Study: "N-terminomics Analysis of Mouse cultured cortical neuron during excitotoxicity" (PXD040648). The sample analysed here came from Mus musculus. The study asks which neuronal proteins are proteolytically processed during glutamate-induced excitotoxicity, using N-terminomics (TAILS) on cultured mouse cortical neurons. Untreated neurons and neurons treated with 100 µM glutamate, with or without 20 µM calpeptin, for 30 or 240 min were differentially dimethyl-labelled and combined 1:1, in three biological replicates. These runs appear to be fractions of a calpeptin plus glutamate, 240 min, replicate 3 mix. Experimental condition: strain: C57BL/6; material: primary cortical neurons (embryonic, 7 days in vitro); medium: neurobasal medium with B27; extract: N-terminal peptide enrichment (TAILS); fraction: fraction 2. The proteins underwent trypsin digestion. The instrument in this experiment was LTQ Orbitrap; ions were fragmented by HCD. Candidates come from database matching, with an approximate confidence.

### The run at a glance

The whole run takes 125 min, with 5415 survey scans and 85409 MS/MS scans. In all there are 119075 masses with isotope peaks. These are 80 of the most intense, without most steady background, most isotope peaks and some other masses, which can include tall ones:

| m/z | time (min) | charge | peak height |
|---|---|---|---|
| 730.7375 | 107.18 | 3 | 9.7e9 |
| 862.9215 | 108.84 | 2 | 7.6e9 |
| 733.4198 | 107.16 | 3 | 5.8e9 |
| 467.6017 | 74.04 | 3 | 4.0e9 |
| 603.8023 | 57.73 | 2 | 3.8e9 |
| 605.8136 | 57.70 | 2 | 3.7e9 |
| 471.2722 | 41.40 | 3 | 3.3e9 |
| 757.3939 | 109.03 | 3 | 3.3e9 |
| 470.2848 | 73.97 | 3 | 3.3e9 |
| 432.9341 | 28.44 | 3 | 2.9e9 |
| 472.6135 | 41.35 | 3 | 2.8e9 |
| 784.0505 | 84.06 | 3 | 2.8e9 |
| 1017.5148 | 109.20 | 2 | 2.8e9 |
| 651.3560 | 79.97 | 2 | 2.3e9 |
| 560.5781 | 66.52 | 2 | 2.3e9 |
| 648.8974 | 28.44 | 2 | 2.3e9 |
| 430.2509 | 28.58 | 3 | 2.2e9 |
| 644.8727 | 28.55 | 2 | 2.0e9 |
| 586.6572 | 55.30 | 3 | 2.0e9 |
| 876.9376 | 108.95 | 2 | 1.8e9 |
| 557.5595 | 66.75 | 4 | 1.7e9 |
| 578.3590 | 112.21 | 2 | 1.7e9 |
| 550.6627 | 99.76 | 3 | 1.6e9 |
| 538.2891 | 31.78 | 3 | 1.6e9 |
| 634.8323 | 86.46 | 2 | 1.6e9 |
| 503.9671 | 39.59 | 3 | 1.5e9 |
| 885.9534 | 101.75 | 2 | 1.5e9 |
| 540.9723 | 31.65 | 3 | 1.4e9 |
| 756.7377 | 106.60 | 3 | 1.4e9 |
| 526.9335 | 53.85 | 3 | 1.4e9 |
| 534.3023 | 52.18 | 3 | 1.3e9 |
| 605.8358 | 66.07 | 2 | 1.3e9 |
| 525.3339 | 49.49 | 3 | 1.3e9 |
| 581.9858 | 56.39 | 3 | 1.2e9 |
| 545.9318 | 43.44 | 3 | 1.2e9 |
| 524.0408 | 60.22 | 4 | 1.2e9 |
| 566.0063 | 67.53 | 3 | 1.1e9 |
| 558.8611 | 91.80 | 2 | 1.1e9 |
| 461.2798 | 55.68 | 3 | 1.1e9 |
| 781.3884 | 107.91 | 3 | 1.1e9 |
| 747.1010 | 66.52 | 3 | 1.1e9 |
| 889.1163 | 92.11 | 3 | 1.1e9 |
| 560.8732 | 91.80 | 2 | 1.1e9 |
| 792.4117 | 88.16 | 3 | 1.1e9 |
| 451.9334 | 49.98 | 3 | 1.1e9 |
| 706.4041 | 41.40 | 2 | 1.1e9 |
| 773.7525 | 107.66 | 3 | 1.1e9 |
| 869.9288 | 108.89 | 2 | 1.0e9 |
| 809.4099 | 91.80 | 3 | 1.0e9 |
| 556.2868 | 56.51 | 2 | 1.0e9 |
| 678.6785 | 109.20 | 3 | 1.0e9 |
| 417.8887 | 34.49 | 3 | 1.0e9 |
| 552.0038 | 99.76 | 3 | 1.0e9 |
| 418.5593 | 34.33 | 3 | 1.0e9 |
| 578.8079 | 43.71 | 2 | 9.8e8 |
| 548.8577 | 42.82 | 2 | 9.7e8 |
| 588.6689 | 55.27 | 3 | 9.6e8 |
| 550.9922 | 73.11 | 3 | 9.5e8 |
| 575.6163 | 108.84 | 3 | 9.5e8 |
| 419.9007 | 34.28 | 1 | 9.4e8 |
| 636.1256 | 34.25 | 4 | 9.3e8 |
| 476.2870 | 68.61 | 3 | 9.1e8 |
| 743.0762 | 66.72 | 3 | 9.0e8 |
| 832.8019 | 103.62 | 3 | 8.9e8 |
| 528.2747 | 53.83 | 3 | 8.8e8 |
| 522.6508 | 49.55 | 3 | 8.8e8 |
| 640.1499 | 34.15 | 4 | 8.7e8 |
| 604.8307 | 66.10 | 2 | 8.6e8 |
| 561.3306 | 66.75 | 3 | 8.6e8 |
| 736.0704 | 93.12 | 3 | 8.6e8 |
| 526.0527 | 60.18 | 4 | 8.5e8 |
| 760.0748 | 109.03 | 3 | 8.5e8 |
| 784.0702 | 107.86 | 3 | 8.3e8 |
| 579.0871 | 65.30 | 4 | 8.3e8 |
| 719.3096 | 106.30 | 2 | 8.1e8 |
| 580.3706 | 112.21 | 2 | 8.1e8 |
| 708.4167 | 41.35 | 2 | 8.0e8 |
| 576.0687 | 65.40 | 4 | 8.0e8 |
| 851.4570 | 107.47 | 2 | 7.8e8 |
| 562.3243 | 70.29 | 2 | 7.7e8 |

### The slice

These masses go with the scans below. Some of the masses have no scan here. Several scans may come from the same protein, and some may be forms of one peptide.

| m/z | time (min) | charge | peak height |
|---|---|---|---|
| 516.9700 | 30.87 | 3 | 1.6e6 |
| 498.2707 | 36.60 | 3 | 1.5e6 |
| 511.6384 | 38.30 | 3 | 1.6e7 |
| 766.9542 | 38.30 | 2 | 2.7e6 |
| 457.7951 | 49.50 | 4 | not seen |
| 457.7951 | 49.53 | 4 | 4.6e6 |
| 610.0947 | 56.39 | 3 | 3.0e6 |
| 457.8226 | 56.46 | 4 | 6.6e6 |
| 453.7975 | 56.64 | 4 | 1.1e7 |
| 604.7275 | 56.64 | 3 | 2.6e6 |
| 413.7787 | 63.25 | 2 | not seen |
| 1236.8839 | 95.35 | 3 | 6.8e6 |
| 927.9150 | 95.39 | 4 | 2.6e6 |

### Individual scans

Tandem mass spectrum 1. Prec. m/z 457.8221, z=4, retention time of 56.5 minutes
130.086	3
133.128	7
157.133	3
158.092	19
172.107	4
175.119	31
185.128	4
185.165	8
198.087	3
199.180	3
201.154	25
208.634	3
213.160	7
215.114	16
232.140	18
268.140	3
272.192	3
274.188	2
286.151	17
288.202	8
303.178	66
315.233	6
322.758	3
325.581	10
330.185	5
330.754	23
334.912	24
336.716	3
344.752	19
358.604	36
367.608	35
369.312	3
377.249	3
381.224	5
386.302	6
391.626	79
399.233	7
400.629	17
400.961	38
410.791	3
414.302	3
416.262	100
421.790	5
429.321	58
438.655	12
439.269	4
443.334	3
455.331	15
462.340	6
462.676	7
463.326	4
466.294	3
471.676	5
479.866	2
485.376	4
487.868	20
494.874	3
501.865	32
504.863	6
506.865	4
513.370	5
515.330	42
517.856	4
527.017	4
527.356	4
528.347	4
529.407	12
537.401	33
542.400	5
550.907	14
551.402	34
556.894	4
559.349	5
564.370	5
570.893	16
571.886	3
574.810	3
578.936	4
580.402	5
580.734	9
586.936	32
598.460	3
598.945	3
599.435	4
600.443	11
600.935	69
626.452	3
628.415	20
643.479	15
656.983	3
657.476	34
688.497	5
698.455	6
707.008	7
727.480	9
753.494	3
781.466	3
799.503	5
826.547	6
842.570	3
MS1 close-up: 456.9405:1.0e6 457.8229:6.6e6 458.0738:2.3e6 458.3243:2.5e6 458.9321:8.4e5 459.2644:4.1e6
Proposed peptides:
- [Dimethyl:2H(4)]-GK[Dimethyl:2H(4)]FMK[Dimethyl:2H(4)]PGK[Dimethyl:2H(4)]VVLVLAGR, high, 90%
Identified fragments: [(175.119, "y1+"), (232.140, "y2+"), (303.178, "y3+"), (416.262, "y4+"), (208.634, "y4++"), (515.330, "y5+"), (628.415, "y6+"), (727.480, "y7+"), (826.547, "y8+"), (570.893, "y11++"), (527.017, "y14+++"), (580.402, "y15+++"), (528.347, "b4+"), (688.497, "b5+"), (344.752, "b5++"), (842.570, "b7+"), (421.790, "b7++"), (501.865, "b8++"), (334.912, "b8+++"), (551.402, "b9++"), (600.935, "b10++"), (400.961, "b10+++"), (657.476, "b11++"), (438.655, "b11+++"), (707.008, "b12++"), (471.676, "b12+++"), (158.092, "y1-NH3+"), (215.114, "y2-NH3+"), (286.151, "y3-NH3+"), (399.233, "y4-NH3+"), (542.400, "b9-H2O++"), (369.312, "a3+"), (157.133, "int LA-CO"), (185.128, "int LA"), (185.165, "int VL-CO"), (213.160, "int VL"), (315.233, "int K[Dimethyl:2H(4)]PG"), (414.302, "int PGK[Dimethyl:2H(4)]V"), (439.269, "int K[Dimethyl:2H(4)]FM"), (513.370, "int PGK[Dimethyl:2H(4)]VV"), (626.452, "int PGK[Dimethyl:2H(4)]VVL"), (527.356, "y14+++ isotope"), (580.734, "y15+++ isotope")]

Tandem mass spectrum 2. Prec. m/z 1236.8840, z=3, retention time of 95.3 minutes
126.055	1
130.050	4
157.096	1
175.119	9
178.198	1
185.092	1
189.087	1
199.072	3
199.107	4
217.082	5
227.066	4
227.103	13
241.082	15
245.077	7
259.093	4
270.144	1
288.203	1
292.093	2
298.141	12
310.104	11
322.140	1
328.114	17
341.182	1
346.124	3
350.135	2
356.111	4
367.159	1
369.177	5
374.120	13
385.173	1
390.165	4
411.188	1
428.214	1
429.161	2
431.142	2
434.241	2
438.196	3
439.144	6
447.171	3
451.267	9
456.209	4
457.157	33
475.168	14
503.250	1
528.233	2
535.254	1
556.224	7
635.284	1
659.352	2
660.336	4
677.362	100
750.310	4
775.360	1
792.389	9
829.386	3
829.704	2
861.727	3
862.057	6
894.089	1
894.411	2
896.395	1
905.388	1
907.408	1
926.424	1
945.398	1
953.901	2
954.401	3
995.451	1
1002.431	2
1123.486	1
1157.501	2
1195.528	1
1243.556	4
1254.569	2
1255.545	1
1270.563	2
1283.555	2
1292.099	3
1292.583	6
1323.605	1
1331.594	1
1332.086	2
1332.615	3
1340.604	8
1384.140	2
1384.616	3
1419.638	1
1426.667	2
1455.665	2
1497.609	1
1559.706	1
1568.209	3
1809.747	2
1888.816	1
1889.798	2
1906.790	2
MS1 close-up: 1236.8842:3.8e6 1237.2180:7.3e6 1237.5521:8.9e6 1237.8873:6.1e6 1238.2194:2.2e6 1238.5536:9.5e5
Proposed peptides:
- [Acetyl]-SEDTVPEAASPPPSQGQHYFDRFSEDDPEYLR, very high, 99%
Identified fragments: [(175.119, "y1+"), (288.203, "y2+"), (451.267, "y3+"), (677.362, "y5+"), (792.389, "y6+"), (907.408, "y7+"), (1123.486, "y9+"), (1270.563, "y10+"), (1426.667, "y11+"), (926.424, "y14++"), (1243.556, "y20++"), (1340.604, "y22++"), (1384.140, "y23++"), (1419.638, "y24++"), (1568.209, "y27++"), (130.050, "b1+"), (259.093, "b2+"), (374.120, "b3+"), (475.168, "b4+"), (434.241, "y3-NH3+"), (659.352, "y5-H2O+"), (660.336, "y5-NH3+"), (775.360, "y6-NH3+"), (1283.555, "y21-NH3++"), (1331.594, "y22-H2O++"), (1332.086, "y22-NH3++"), (1559.706, "y27-NH3++"), (241.082, "b2-H2O+"), (356.111, "b3-H2O+"), (457.157, "b4-H2O+"), (556.224, "b5-H2O+"), (1002.431, "b19-NH3++"), (346.124, "a3+"), (447.171, "a4+"), (157.096, "int SP-CO"), (185.092, "int SP"), (189.087, "int DT-CO"), (199.072, "int DT-H2O"), (199.107, "int PE-CO"), (217.082, "int DT"), (227.066, "int ED-H2O"), (227.103, "int PE"), (245.077, "int ED"), (298.141, "int PEA"), (328.114, "int DDP"), (369.177, "int PEAA"), (390.165, "int PEY"), (456.209, "int PEAAS"), (503.250, "int PEYL")]

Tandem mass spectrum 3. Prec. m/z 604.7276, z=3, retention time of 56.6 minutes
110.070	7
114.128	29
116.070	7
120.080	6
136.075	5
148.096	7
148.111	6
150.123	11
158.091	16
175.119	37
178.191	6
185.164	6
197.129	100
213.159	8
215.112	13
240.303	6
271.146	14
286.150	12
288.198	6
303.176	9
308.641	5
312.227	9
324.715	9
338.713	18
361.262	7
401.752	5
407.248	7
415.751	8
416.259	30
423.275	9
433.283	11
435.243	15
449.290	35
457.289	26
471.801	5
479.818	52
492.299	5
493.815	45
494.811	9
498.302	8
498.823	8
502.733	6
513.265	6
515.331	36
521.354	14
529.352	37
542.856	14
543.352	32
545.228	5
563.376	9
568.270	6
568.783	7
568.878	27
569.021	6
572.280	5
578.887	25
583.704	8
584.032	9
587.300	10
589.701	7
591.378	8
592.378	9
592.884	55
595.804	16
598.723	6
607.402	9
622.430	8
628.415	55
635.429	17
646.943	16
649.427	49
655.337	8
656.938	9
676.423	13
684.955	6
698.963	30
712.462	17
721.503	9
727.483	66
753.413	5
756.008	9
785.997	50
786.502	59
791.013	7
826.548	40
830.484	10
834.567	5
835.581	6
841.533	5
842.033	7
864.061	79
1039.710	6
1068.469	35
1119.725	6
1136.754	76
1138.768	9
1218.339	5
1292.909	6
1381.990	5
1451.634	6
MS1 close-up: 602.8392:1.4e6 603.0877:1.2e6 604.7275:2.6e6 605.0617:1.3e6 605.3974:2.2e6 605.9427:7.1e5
Relative to scan 1, this peptide measures about 16.10 Da lighter. Recurring here: scan 1's y1+, y3+, y4+, y5+, y6+, y7+ and y8+. Moved by the same mass, divided by the ion's charge: that scan's b8++ to 493.815, b9++ to 543.352, b10++ to 592.884, b11++ to 649.427, b12++ to 698.963.
Proposed peptides:
- [Dimethyl]-GK[Dimethyl]FMK[Dimethyl]PGK[Dimethyl]VVLVLAGR, high, 90%
Identified fragments: [(175.119, "y1+"), (303.176, "y3+"), (416.259, "y4+"), (515.331, "y5+"), (628.415, "y6+"), (727.483, "y7+"), (826.548, "y8+"), (1039.710, "y10+"), (1136.754, "y11+"), (568.878, "y11++"), (646.943, "y12++"), (712.462, "y13++"), (785.997, "y14++"), (864.061, "y15++"), (676.423, "b5+"), (338.713, "b5++"), (415.751, "b7++"), (493.815, "b8++"), (543.352, "b9++"), (592.884, "b10++"), (649.427, "b11++"), (698.963, "b12++"), (791.013, "b14++"), (158.091, "y1-NH3+"), (215.112, "y2-NH3+"), (286.150, "y3-NH3+"), (498.302, "y5-NH3+"), (1119.725, "y11-NH3+"), (361.262, "a3+"), (598.723, "prec-H2O+++"), (185.164, "int VL-CO"), (213.159, "int VL"), (312.227, "int VVL"), (435.243, "int K[Dimethyl]FM"), (622.430, "int PGK[Dimethyl]VVL"), (120.080, "F immonium"), (786.502, "y14++ isotope")]

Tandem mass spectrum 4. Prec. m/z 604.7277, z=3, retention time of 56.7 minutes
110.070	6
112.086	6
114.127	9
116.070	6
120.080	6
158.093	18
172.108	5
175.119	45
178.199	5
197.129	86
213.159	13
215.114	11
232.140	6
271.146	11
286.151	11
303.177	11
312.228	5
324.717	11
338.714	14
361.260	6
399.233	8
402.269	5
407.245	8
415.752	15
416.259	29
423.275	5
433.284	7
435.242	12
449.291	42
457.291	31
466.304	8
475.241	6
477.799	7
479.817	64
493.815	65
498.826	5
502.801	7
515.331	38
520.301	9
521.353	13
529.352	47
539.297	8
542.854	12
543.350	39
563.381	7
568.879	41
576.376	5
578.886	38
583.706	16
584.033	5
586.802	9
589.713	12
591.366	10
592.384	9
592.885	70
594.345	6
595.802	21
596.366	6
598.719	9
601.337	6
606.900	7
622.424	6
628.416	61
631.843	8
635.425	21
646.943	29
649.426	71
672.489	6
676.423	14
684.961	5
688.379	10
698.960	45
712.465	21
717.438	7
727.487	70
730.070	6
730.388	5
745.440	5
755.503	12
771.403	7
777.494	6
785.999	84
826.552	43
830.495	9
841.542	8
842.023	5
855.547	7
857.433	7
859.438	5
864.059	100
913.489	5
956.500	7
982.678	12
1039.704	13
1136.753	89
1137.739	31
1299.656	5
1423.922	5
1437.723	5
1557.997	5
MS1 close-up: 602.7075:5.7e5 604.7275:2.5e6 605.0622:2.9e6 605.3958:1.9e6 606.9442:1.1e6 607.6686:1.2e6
The same precursor as scan 3 and at about the same time. Shared peaks include scan 3's y8+, y10+, y11+, y11++, y12++, y13++, y14++ and y15++.
Proposed peptides:
- [Dimethyl]-GK[Dimethyl]FMK[Dimethyl]PGK[Dimethyl]VVLVLAGR, high, 90%
Identified fragments: [(175.119, "y1+"), (232.140, "y2+"), (303.177, "y3+"), (416.259, "y4+"), (515.331, "y5+"), (628.416, "y6+"), (727.487, "y7+"), (826.552, "y8+"), (982.678, "y9+"), (1039.704, "y10+"), (1136.753, "y11+"), (568.879, "y11++"), (646.943, "y12++"), (1423.922, "y13+"), (712.465, "y13++"), (785.999, "y14++"), (864.059, "y15++"), (576.376, "y15+++"), (520.301, "b4+"), (676.423, "b5+"), (338.714, "b5++"), (830.495, "b7+"), (415.752, "b7++"), (493.815, "b8++"), (543.350, "b9++"), (592.885, "b10++"), (649.426, "b11++"), (698.960, "b12++"), (755.503, "b13++"), (158.093, "y1-NH3+"), (215.114, "y2-NH3+"), (286.151, "y3-NH3+"), (399.233, "y4-NH3+"), (855.547, "y15-NH3++"), (361.260, "a3+"), (598.719, "prec-H2O+++"), (213.159, "int VL"), (312.228, "int VVL"), (435.242, "int K[Dimethyl]FM"), (591.366, "int K[Dimethyl]FMK[Dimethyl]"), (112.086, "R-NH3 immonium"), (120.080, "F immonium")]

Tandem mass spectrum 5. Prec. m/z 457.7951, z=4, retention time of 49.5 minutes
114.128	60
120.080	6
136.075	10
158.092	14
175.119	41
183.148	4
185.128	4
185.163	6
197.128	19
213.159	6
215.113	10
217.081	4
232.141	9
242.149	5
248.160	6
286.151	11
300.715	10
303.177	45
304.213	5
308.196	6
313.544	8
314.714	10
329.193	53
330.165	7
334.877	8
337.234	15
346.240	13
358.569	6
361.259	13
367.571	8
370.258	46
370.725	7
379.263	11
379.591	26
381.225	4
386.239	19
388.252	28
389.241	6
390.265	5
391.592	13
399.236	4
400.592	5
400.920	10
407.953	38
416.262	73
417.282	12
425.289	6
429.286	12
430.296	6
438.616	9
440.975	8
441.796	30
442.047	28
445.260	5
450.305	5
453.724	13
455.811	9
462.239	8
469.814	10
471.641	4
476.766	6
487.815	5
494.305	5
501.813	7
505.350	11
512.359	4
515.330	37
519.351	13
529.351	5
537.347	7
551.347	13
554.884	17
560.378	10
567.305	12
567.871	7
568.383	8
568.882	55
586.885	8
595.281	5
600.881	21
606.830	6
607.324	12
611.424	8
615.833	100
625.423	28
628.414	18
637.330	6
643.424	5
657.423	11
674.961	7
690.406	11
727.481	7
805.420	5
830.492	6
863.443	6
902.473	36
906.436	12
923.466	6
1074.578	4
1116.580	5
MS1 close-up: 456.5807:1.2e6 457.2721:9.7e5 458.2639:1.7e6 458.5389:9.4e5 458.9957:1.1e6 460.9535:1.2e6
Against scan 4, this peptide measures about 15.99 Da heavier. Shared peaks include that scan's y1+, y2+, y3+, y4+, y5+, y6+, y7+ and y11++. Moved by the same mass, divided by the ion's charge: scan 4's b8++ to 501.813, b9++ to 551.347, b10++ to 600.881, b11++ to 657.423.
Proposed peptides:
- [Dimethyl]-GK[Dimethyl]FM[Oxidation]K[Dimethyl]PGK[Dimethyl]VVLVLAGR, high, 90%
Identified fragments: [(175.119, "y1+"), (232.141, "y2+"), (303.177, "y3+"), (416.262, "y4+"), (515.330, "y5+"), (628.414, "y6+"), (314.714, "y6++"), (727.481, "y7+"), (568.882, "y11++"), (379.591, "y11+++"), (501.813, "b8++"), (334.877, "b8+++"), (551.347, "b9++"), (600.881, "b10++"), (400.920, "b10+++"), (657.423, "b11++"), (438.616, "b11+++"), (471.641, "b12+++"), (158.092, "y1-NH3+"), (215.113, "y2-NH3+"), (286.151, "y3-NH3+"), (399.236, "y4-NH3+"), (361.259, "a3+"), (441.796, "prec-CH4SO++++"), (242.149, "int LAG"), (120.080, "F immonium"), (442.047, "prec-CH4SO++++ isotope")]

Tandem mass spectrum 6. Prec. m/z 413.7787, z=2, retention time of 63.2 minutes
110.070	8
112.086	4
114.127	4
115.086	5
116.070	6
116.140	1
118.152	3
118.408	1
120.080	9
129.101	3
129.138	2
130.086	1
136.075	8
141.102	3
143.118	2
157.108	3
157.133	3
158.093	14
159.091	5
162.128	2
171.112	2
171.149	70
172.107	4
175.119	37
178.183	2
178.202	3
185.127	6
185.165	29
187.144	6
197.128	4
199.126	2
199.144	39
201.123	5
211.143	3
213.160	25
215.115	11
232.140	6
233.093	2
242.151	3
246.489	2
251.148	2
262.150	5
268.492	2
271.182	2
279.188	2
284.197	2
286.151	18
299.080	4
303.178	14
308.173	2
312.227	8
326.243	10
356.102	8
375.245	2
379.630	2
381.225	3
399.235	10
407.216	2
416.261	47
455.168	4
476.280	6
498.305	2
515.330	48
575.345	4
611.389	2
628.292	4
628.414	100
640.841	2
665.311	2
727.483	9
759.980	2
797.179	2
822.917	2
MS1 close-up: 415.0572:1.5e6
Against scan 3, the neutral mass is about 985.62 Da lighter. Recurring here: that scan's y1+, y3+, y4+, y5+, y6+ and y7+.
Proposed peptides:
- VVLVLAGR, very high, 99%
Identified fragments: [(175.119, "y1+"), (232.140, "y2+"), (303.178, "y3+"), (416.261, "y4+"), (515.330, "y5+"), (628.414, "y6+"), (727.483, "y7+"), (199.144, "b2+"), (312.227, "b3+"), (157.108, "y1-H2O+"), (158.093, "y1-NH3+"), (215.115, "y2-NH3+"), (286.151, "y3-NH3+"), (399.235, "y4-NH3+"), (498.305, "y5-NH3+"), (611.389, "y6-NH3+"), (171.149, "a2+"), (157.133, "int LA-CO"), (185.127, "int LA"), (185.165, "int VL-CO"), (213.160, "int VL"), (242.151, "int LAG"), (284.197, "int VLA"), (326.243, "int LVL"), (112.086, "R-NH3 immonium")]

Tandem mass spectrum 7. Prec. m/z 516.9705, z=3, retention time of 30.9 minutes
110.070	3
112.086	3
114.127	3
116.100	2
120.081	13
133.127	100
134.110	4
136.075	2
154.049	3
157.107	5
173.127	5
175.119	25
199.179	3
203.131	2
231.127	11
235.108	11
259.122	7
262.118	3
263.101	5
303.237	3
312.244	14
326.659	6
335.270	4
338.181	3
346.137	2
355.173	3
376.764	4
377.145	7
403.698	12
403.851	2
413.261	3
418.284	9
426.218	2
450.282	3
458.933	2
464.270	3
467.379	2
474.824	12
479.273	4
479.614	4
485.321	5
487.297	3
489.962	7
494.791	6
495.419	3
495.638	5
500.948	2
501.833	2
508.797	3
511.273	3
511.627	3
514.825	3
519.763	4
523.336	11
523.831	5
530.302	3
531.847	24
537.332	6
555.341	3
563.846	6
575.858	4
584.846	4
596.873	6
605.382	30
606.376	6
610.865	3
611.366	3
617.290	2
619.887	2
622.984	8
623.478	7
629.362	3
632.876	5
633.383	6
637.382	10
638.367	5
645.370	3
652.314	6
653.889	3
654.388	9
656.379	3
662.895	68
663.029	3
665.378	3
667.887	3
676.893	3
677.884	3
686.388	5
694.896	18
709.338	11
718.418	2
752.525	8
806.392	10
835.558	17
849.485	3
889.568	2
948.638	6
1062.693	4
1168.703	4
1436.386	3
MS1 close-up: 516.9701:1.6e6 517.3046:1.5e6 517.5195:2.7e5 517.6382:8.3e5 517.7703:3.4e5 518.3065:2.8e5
Proposed peptides:
- [Dimethyl:2H(4)]-QDFNLM[Oxidation]EQK[Dimethyl:2H(4)]K[Dimethyl:2H(4)]R, high, 90%
Identified fragments: [(175.119, "y1+"), (335.270, "y2+"), (495.419, "y3+"), (623.478, "y4+"), (312.244, "y4++"), (752.525, "y5+"), (376.764, "y5++"), (450.282, "y6++"), (563.846, "y8++"), (637.382, "y9++"), (694.896, "y10++"), (157.107, "y1-H2O+"), (835.558, "y6-CH4SO+"), (418.284, "y6-CH4SO++"), (948.638, "y7-CH4SO+"), (1062.693, "y8-CH4SO+"), (531.847, "y8-CH4SO++"), (555.341, "y8-NH3++"), (605.382, "y9-CH4SO++"), (662.895, "y10-CH4SO++"), (686.388, "y10-NH3++"), (259.122, "b2-NH3+"), (133.127, "a1+"), (495.638, "prec-CH4SO+++"), (377.145, "int DFN"), (112.086, "R-NH3 immonium"), (120.081, "F immonium")]

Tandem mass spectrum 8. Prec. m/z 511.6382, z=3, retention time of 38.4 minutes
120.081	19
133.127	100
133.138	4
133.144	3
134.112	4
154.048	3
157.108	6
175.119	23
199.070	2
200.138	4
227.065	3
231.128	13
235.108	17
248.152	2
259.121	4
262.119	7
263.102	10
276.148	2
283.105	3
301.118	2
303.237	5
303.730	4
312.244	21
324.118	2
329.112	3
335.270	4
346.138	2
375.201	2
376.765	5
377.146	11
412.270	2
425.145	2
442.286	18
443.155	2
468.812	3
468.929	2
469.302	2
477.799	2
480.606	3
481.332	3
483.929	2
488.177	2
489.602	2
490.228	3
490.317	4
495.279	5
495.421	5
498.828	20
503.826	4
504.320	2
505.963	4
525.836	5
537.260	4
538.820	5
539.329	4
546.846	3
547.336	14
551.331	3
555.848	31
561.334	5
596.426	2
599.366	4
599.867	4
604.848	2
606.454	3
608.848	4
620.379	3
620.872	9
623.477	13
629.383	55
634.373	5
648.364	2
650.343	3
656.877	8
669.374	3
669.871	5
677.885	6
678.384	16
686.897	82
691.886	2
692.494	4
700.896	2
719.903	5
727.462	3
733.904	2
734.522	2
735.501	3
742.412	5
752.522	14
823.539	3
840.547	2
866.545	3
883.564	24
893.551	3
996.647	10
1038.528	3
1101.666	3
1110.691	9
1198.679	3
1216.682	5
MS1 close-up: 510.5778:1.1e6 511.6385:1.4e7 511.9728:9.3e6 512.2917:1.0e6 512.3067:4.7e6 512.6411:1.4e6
Against scan 7, the neutral mass is about 16.00 Da lighter. Shared peaks include scan 7's y1+, y2+, y3+, y4+, y4++, y5+ and y5++. Moved by the same mass, divided by the ion's charge: scan 7's y6++ to 442.286, y8++ to 555.848, y9++ to 629.383, y10++ to 686.897.
Proposed peptides:
- [Dimethyl:2H(4)]-QDFNLMEQK[Dimethyl:2H(4)]K[Dimethyl:2H(4)]R, high, 90%
Identified fragments: [(175.119, "y1+"), (335.270, "y2+"), (495.421, "y3+"), (623.477, "y4+"), (312.244, "y4++"), (752.522, "y5+"), (376.765, "y5++"), (883.564, "y6+"), (442.286, "y6++"), (996.647, "y7+"), (498.828, "y7++"), (1110.691, "y8+"), (555.848, "y8++"), (629.383, "y9++"), (686.897, "y10++"), (276.148, "b2+"), (537.260, "b4+"), (650.343, "b5+"), (157.108, "y1-H2O+"), (606.454, "y4-NH3+"), (303.730, "y4-NH3++"), (735.501, "y5-NH3+"), (866.545, "y6-NH3+"), (490.317, "y7-NH3++"), (546.846, "y8-H2O++"), (547.336, "y8-NH3++"), (620.379, "y9-H2O++"), (620.872, "y9-NH3++"), (677.885, "y10-H2O++"), (678.384, "y10-NH3++"), (259.121, "b2-NH3+"), (133.127, "a1+"), (248.152, "a2+"), (505.963, "prec-NH3+++"), (235.108, "int DF-CO"), (262.119, "int FN"), (263.102, "int DF"), (375.201, "int FNL"), (377.146, "int DFN"), (490.228, "int DFNL"), (120.081, "F immonium")]

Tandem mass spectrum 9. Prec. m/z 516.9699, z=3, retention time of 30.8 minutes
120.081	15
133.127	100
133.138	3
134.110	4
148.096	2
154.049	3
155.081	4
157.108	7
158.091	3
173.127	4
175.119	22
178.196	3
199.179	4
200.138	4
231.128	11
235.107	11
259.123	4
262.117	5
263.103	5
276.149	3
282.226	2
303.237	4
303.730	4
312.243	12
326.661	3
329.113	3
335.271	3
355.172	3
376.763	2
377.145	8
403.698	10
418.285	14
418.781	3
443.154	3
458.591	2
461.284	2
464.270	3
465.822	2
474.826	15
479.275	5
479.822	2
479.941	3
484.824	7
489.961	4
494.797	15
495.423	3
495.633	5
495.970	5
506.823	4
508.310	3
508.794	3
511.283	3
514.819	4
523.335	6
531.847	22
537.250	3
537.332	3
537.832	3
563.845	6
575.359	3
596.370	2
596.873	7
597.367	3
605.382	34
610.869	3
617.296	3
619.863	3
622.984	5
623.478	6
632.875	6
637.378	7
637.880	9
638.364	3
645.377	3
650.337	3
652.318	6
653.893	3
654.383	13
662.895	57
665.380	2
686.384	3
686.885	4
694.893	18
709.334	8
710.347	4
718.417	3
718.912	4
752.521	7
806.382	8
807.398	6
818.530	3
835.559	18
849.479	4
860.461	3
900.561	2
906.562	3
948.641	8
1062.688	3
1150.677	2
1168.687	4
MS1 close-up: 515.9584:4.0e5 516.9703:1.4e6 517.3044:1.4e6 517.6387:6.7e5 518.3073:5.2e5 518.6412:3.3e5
Same precursor as scan 7 and at about the same time. Shared peaks include that scan's y3+, y4+, y4++, y5+, y5++, y8++, y9++ and y10++.
Proposed peptides:
- [Dimethyl:2H(4)]-QDFNLM[Oxidation]EQK[Dimethyl:2H(4)]K[Dimethyl:2H(4)]R, high, 90%
Identified fragments: [(175.119, "y1+"), (335.271, "y2+"), (495.423, "y3+"), (623.478, "y4+"), (312.243, "y4++"), (752.521, "y5+"), (376.763, "y5++"), (506.823, "y7++"), (563.845, "y8++"), (637.378, "y9++"), (694.893, "y10++"), (276.149, "b2+"), (650.337, "b5+"), (157.108, "y1-H2O+"), (158.091, "y1-NH3+"), (303.730, "y4-NH3++"), (835.559, "y6-CH4SO+"), (948.641, "y7-CH4SO+"), (474.826, "y7-CH4SO++"), (1062.688, "y8-CH4SO+"), (531.847, "y8-CH4SO++"), (605.382, "y9-CH4SO++"), (662.895, "y10-CH4SO++"), (686.384, "y10-NH3++"), (259.123, "b2-NH3+"), (133.127, "a1+"), (495.633, "prec-CH4SO+++"), (377.145, "int DFN"), (120.081, "F immonium"), (495.970, "prec-CH4SO+++ isotope"), (637.880, "y9++ isotope"), (686.885, "y10-NH3++ isotope")]

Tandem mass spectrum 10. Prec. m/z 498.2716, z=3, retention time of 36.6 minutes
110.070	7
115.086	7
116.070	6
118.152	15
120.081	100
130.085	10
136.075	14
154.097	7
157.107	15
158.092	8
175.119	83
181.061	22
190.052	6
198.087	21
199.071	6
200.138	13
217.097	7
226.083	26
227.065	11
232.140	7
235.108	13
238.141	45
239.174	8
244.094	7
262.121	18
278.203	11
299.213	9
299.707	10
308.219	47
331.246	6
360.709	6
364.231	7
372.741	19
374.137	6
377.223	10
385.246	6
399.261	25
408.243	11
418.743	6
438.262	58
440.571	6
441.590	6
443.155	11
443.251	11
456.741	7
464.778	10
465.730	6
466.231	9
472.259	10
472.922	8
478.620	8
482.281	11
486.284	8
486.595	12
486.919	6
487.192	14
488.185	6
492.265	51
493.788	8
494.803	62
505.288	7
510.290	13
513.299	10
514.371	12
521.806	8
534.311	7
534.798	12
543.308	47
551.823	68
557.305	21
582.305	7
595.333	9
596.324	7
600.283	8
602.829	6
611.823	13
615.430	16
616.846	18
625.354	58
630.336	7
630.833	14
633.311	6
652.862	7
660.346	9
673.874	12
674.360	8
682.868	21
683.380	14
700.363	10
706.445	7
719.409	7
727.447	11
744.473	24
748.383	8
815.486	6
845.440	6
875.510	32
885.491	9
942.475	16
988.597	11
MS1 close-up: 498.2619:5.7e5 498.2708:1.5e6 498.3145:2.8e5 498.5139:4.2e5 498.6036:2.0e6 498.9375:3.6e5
Proposed peptides:
- QDFNLMEQK[Dimethyl]K[Dimethyl]R, high, 90%
Identified fragments: [(175.119, "y1+"), (331.246, "y2+"), (615.430, "y4+"), (308.219, "y4++"), (744.473, "y5+"), (372.741, "y5++"), (875.510, "y6+"), (438.262, "y6++"), (988.597, "y7+"), (494.803, "y7++"), (551.823, "y8++"), (625.354, "y9++"), (682.868, "y10++"), (244.094, "b2+"), (157.107, "y1-H2O+"), (158.092, "y1-NH3+"), (299.707, "y4-NH3++"), (727.447, "y5-NH3+"), (364.231, "y5-NH3++"), (486.284, "y7-NH3++"), (543.308, "y8-NH3++"), (616.846, "y9-NH3++"), (674.360, "y10-NH3++"), (226.083, "b2-H2O+"), (227.065, "b2-NH3+"), (374.137, "b3-NH3+"), (487.192, "b4-H2O+"), (600.283, "b5-H2O+"), (492.265, "prec-H2O+++"), (262.121, "int FN"), (120.081, "F immonium")]

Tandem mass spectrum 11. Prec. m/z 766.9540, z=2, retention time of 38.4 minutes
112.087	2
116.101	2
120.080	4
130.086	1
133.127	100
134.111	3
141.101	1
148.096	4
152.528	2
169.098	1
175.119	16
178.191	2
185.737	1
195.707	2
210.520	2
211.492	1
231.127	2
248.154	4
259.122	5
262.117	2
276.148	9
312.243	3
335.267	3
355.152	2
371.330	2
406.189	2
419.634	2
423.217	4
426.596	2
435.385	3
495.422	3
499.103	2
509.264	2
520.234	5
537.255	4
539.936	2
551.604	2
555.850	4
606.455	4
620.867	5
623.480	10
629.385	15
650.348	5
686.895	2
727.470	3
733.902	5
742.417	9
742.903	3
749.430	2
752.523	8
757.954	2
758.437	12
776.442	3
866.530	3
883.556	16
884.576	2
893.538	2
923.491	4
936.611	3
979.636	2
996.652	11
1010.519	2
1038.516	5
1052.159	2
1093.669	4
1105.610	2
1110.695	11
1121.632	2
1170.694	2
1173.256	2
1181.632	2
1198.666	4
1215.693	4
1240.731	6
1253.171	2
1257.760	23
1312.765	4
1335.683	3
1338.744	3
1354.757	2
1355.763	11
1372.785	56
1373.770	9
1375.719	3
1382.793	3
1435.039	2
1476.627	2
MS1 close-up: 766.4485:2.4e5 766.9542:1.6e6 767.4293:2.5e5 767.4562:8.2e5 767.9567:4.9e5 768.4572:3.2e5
The same neutral mass as scan 8, in a different charge state and at about the same time. Recurring here: scan 8's y4+, y5+, y6+, y7+, y8+, y8++, y9++ and y10++.
Proposed peptides:
- [Dimethyl:2H(4)]-QDFNLMEQK[Dimethyl:2H(4)]K[Dimethyl:2H(4)]R, high, 90%
Identified fragments: [(175.119, "y1+"), (335.267, "y2+"), (495.422, "y3+"), (623.480, "y4+"), (752.523, "y5+"), (883.556, "y6+"), (996.652, "y7+"), (1110.695, "y8+"), (555.850, "y8++"), (1257.760, "y9+"), (629.385, "y9++"), (1372.785, "y10+"), (686.895, "y10++"), (276.148, "b2+"), (423.217, "b3+"), (537.255, "b4+"), (650.348, "b5+"), (606.455, "y4-NH3+"), (866.530, "y6-NH3+"), (1093.669, "y8-NH3+"), (1240.731, "y9-NH3+"), (620.867, "y9-NH3++"), (1354.757, "y10-H2O+"), (1355.763, "y10-NH3+"), (259.122, "b2-NH3+"), (406.189, "b3-NH3+"), (520.234, "b4-NH3+"), (133.127, "a1+"), (248.154, "a2+"), (509.264, "a4+"), (757.954, "prec-H2O++"), (758.437, "prec-NH3++"), (262.117, "int FN"), (112.087, "R-NH3 immonium"), (120.080, "F immonium")]

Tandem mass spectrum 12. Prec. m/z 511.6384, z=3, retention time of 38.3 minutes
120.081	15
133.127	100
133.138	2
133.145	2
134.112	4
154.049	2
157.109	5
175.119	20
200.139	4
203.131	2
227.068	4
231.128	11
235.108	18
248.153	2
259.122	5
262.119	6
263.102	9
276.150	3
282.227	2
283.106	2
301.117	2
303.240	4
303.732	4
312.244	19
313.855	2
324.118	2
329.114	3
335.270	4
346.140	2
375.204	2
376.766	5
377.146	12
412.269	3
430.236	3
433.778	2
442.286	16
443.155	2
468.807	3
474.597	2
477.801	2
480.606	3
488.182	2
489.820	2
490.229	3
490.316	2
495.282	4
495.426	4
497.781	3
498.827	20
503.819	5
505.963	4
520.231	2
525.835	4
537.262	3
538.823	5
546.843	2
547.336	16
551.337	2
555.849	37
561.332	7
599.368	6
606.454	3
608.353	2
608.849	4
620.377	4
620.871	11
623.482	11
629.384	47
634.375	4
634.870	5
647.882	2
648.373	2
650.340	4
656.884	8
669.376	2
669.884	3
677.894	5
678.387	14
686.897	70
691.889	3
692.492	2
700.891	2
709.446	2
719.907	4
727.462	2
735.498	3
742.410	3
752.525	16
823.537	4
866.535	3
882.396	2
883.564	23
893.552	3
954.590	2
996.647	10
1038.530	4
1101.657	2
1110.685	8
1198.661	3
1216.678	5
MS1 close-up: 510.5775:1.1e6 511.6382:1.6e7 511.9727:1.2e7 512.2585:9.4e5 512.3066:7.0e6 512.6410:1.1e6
The same neutral mass as scan 11, at another charge and at about the same time. Shared peaks include that scan's y4+, y5+, y6+, y7+, y8+, y8++, y9++ and y10++.
Proposed peptides:
- [Dimethyl:2H(4)]-QDFNLMEQK[Dimethyl:2H(4)]K[Dimethyl:2H(4)]R, high, 90%
Identified fragments: [(175.119, "y1+"), (335.270, "y2+"), (495.426, "y3+"), (623.482, "y4+"), (312.244, "y4++"), (752.525, "y5+"), (376.766, "y5++"), (883.564, "y6+"), (442.286, "y6++"), (996.647, "y7+"), (498.827, "y7++"), (1110.685, "y8+"), (555.849, "y8++"), (629.384, "y9++"), (686.897, "y10++"), (276.150, "b2+"), (537.262, "b4+"), (650.340, "b5+"), (157.109, "y1-H2O+"), (606.454, "y4-NH3+"), (303.732, "y4-NH3++"), (735.498, "y5-NH3+"), (866.535, "y6-NH3+"), (489.820, "y7-H2O++"), (490.316, "y7-NH3++"), (546.843, "y8-H2O++"), (547.336, "y8-NH3++"), (620.377, "y9-H2O++"), (620.871, "y9-NH3++"), (677.894, "y10-H2O++"), (678.387, "y10-NH3++"), (259.122, "b2-NH3+"), (520.231, "b4-NH3+"), (133.127, "a1+"), (248.153, "a2+"), (505.963, "prec-NH3+++"), (235.108, "int DF-CO"), (262.119, "int FN"), (263.102, "int DF"), (375.204, "int FNL"), (377.146, "int DFN"), (490.229, "int DFNL"), (120.081, "F immonium")]

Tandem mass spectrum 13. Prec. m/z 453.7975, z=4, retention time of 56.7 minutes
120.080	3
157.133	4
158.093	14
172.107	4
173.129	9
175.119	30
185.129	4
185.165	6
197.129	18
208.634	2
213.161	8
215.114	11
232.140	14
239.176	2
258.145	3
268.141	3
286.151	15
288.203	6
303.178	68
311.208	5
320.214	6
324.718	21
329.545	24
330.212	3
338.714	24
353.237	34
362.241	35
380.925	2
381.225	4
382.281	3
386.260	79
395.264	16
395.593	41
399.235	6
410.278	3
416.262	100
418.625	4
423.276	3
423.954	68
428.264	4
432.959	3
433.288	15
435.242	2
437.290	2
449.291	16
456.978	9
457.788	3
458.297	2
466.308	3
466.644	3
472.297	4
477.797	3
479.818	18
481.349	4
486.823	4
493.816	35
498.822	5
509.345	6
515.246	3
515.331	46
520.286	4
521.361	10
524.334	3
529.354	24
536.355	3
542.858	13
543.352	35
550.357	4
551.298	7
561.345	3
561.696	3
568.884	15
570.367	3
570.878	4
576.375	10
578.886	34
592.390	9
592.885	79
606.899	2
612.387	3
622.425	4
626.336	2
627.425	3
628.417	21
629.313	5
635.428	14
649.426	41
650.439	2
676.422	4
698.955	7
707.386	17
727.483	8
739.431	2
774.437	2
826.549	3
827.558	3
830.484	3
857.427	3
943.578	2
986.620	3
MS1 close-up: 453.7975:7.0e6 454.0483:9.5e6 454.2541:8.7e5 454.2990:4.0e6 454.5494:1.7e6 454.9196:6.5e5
The same neutral mass as scan 3, in a different charge state and at about the same time. Recurring here: scan 3's y1+, y3+, y4+, y5+, y6+, y7+, y8+ and y11++.
Proposed peptides:
- [Dimethyl]-GK[Dimethyl]FMK[Dimethyl]PGK[Dimethyl]VVLVLAGR, high, 90%
Identified fragments: [(175.119, "y1+"), (232.140, "y2+"), (303.178, "y3+"), (416.262, "y4+"), (208.634, "y4++"), (515.331, "y5+"), (628.417, "y6+"), (727.483, "y7+"), (826.549, "y8+"), (568.884, "y11++"), (524.334, "y14+++"), (576.375, "y15+++"), (676.422, "b5+"), (338.714, "b5++"), (986.620, "b8+"), (493.816, "b8++"), (329.545, "b8+++"), (543.352, "b9++"), (592.885, "b10++"), (395.593, "b10+++"), (649.426, "b11++"), (433.288, "b11+++"), (698.955, "b12++"), (466.308, "b12+++"), (158.093, "y1-NH3+"), (215.114, "y2-NH3+"), (286.151, "y3-NH3+"), (399.235, "y4-NH3+"), (449.291, "prec-H2O++++"), (157.133, "int LA-CO"), (185.129, "int LA"), (185.165, "int VL-CO"), (213.161, "int VL"), (311.208, "int K[Dimethyl]PG"), (410.278, "int PGK[Dimethyl]V"), (435.242, "int K[Dimethyl]FM"), (509.345, "int PGK[Dimethyl]VV"), (622.425, "int PGK[Dimethyl]VVL"), (120.080, "F immonium"), (466.644, "b12+++ isotope"), (827.558, "y8+ isotope")]

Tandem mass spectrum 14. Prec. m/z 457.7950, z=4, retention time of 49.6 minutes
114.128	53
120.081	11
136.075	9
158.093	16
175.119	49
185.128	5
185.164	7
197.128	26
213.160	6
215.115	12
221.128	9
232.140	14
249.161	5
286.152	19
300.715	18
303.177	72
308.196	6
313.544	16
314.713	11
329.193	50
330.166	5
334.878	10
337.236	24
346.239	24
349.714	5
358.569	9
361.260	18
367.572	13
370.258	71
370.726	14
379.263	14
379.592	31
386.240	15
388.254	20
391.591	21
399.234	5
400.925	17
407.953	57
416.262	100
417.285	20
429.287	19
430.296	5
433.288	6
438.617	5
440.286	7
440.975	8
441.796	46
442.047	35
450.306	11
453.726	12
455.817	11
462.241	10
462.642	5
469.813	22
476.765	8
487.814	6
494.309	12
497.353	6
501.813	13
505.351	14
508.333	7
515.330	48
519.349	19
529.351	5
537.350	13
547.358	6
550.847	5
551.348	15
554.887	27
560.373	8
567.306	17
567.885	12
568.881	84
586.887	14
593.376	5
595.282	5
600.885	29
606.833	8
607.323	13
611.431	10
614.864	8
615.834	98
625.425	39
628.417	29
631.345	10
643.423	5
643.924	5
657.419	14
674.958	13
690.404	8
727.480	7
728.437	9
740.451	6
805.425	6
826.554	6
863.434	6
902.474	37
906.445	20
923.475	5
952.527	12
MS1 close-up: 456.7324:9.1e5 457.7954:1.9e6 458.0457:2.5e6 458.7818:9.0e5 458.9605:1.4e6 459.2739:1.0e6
The same precursor as scan 5 and at about the same time. Shared peaks include scan 5's y3+, y4+, y5+, y6+, y6++, y7+, y11++ and y11+++.
Proposed peptides:
- [Dimethyl]-GK[Dimethyl]FM[Oxidation]K[Dimethyl]PGK[Dimethyl]VVLVLAGR, high, 90%
Identified fragments: [(175.119, "y1+"), (232.140, "y2+"), (303.177, "y3+"), (416.262, "y4+"), (515.330, "y5+"), (628.417, "y6+"), (314.713, "y6++"), (727.480, "y7+"), (826.554, "y8+"), (568.881, "y11++"), (379.592, "y11+++"), (501.813, "b8++"), (334.878, "b8+++"), (551.348, "b9++"), (600.885, "b10++"), (400.925, "b10+++"), (657.419, "b11++"), (438.617, "b11+++"), (158.093, "y1-NH3+"), (215.115, "y2-NH3+"), (286.152, "y3-NH3+"), (399.234, "y4-NH3+"), (560.373, "y11-NH3++"), (361.260, "a3+"), (441.796, "prec-CH4SO++++"), (120.081, "F immonium"), (442.047, "prec-CH4SO++++ isotope")]

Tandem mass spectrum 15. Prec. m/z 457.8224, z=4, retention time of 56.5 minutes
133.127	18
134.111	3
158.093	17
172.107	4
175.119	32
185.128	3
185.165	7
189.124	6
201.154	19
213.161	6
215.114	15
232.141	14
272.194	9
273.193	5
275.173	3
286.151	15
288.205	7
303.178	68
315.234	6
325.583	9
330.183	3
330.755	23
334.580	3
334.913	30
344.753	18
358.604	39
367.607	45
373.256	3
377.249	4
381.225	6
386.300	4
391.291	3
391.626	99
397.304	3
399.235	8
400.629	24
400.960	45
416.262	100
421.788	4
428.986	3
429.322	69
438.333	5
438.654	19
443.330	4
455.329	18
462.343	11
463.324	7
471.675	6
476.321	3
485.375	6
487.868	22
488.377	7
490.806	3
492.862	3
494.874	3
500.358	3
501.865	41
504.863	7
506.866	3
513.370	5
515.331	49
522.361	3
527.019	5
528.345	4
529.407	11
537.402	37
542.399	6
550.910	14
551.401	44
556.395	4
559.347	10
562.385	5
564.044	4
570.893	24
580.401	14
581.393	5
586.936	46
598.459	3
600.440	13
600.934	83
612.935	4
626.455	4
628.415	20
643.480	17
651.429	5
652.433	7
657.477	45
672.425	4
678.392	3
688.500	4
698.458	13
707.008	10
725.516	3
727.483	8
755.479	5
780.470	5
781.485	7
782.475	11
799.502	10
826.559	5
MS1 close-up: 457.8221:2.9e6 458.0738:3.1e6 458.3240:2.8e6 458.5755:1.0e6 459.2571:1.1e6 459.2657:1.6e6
The same precursor as scan 1 and at about the same time. Recurring here: that scan's y4+, y5+, y6+, y7+, y8+, y11++, y14+++ and y15+++.
Proposed peptides:
- [Dimethyl:2H(4)]-GK[Dimethyl:2H(4)]FMK[Dimethyl:2H(4)]PGK[Dimethyl:2H(4)]VVLVLAGR, high, 90%
Identified fragments: [(175.119, "y1+"), (232.141, "y2+"), (303.178, "y3+"), (416.262, "y4+"), (515.331, "y5+"), (628.415, "y6+"), (727.483, "y7+"), (826.559, "y8+"), (522.361, "y10++"), (570.893, "y11++"), (527.019, "y14+++"), (580.401, "y15+++"), (397.304, "b3+"), (528.345, "b4+"), (688.500, "b5+"), (344.753, "b5++"), (421.788, "b7++"), (501.865, "b8++"), (334.913, "b8+++"), (551.401, "b9++"), (600.934, "b10++"), (400.960, "b10+++"), (657.477, "b11++"), (438.654, "b11+++"), (707.008, "b12++"), (471.675, "b12+++"), (158.093, "y1-NH3+"), (215.114, "y2-NH3+"), (286.151, "y3-NH3+"), (399.235, "y4-NH3+"), (492.862, "b8-H2O++"), (542.399, "b9-H2O++"), (185.128, "int LA"), (185.165, "int VL-CO"), (213.161, "int VL"), (315.234, "int K[Dimethyl:2H(4)]PG"), (513.370, "int PGK[Dimethyl:2H(4)]VV"), (626.455, "int PGK[Dimethyl:2H(4)]VVL")]

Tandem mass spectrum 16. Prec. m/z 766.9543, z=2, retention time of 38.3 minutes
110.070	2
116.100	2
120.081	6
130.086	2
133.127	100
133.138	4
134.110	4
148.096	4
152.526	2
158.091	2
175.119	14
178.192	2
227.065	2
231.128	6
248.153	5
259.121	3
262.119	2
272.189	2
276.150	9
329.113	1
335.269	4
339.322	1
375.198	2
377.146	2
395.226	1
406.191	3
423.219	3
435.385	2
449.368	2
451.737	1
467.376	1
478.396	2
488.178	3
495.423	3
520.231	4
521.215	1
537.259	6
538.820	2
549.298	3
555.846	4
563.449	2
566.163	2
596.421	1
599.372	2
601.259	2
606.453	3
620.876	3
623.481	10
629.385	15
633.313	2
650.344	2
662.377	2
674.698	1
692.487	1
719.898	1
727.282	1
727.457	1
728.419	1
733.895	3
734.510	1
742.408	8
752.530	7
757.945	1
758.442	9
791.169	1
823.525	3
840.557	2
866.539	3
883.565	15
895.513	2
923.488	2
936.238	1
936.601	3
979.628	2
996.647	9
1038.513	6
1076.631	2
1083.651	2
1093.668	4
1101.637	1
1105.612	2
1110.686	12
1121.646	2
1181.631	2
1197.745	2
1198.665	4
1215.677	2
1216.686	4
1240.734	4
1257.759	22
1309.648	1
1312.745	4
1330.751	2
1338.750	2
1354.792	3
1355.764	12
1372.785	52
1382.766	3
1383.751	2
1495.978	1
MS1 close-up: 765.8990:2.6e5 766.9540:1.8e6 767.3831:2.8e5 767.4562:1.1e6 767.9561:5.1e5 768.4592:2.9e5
The same precursor as scan 11 and at about the same time. Recurring here: scan 11's y5+, y6+, y7+, y8+, y8++, y9+, y9++ and y10+.
Proposed peptides:
- [Dimethyl:2H(4)]-QDFNLMEQK[Dimethyl:2H(4)]K[Dimethyl:2H(4)]R, high, 90%
Identified fragments: [(175.119, "y1+"), (335.269, "y2+"), (495.423, "y3+"), (623.481, "y4+"), (752.530, "y5+"), (883.565, "y6+"), (996.647, "y7+"), (1110.686, "y8+"), (555.846, "y8++"), (1257.759, "y9+"), (629.385, "y9++"), (1372.785, "y10+"), (276.150, "b2+"), (423.219, "b3+"), (537.259, "b4+"), (650.344, "b5+"), (158.091, "y1-NH3+"), (478.396, "y3-NH3+"), (606.453, "y4-NH3+"), (734.510, "y5-H2O+"), (866.539, "y6-NH3+"), (979.628, "y7-NH3+"), (1093.668, "y8-NH3+"), (1240.734, "y9-NH3+"), (620.876, "y9-NH3++"), (1354.792, "y10-H2O+"), (1355.764, "y10-NH3+"), (259.121, "b2-NH3+"), (406.191, "b3-NH3+"), (520.231, "b4-NH3+"), (633.313, "b5-NH3+"), (133.127, "a1+"), (248.153, "a2+"), (395.226, "a3+"), (757.945, "prec-H2O++"), (758.442, "prec-NH3++"), (262.119, "int FN"), (377.146, "int DFN"), (449.368, "int QK[Dimethyl:2H(4)]K[Dimethyl:2H(4)]"), (549.298, "int MEQK[Dimethyl:2H(4)]"), (120.081, "F immonium")]

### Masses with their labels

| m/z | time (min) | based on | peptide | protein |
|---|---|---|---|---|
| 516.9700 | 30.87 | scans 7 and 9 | [Dimethyl:2H(4)]-QDFNLM[Oxidation]EQK[Dimethyl:2H(4)]K[Dimethyl:2H(4)]R | Add2 |
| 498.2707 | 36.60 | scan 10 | QDFNLMEQK[Dimethyl]K[Dimethyl]R | Add2 |
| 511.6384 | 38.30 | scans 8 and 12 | [Dimethyl:2H(4)]-QDFNLMEQK[Dimethyl:2H(4)]K[Dimethyl:2H(4)]R | Add2 |
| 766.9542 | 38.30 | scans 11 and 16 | [Dimethyl:2H(4)]-QDFNLMEQK[Dimethyl:2H(4)]K[Dimethyl:2H(4)]R | Add2 |
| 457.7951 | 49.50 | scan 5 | [Dimethyl]-GK[Dimethyl]FM[Oxidation]K[Dimethyl]PGK[Dimethyl]VVLVLAGR | Rpl27 |
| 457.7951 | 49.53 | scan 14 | [Dimethyl]-GK[Dimethyl]FM[Oxidation]K[Dimethyl]PGK[Dimethyl]VVLVLAGR | Rpl27 |
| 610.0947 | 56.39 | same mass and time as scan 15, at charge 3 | [Dimethyl:2H(4)]-GK[Dimethyl:2H(4)]FMK[Dimethyl:2H(4)]PGK[Dimethyl:2H(4)]VVLVLAGR | Rpl27 |
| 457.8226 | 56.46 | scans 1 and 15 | [Dimethyl:2H(4)]-GK[Dimethyl:2H(4)]FMK[Dimethyl:2H(4)]PGK[Dimethyl:2H(4)]VVLVLAGR | Rpl27 |
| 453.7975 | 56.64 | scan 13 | [Dimethyl]-GK[Dimethyl]FMK[Dimethyl]PGK[Dimethyl]VVLVLAGR | Rpl27 |
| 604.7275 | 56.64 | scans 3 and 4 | [Dimethyl]-GK[Dimethyl]FMK[Dimethyl]PGK[Dimethyl]VVLVLAGR | Rpl27 |
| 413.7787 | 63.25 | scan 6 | VVLVLAGR | Rpl27 |
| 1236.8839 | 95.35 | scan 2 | [Acetyl]-SEDTVPEAASPPPSQGQHYFDRFSEDDPEYLR | Add2 |
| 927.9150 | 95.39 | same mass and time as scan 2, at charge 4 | [Acetyl]-SEDTVPEAASPPPSQGQHYFDRFSEDDPEYLR | Add2 |

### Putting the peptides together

- Scans 1, 3, 4, 5, 6, 13, 14 and 15: 2 peptides of Large ribosomal subunit protein eL27 (Rpl27, P61358). These scans cover residues 2-17 of its 136 residues.
- Scans 2, 7, 8, 9, 10, 11, 12 and 16: 2 peptides of Beta-adducin (Add2, Q9QYB8). These scans cover residues 2-33 and 43-53 of its 725 residues.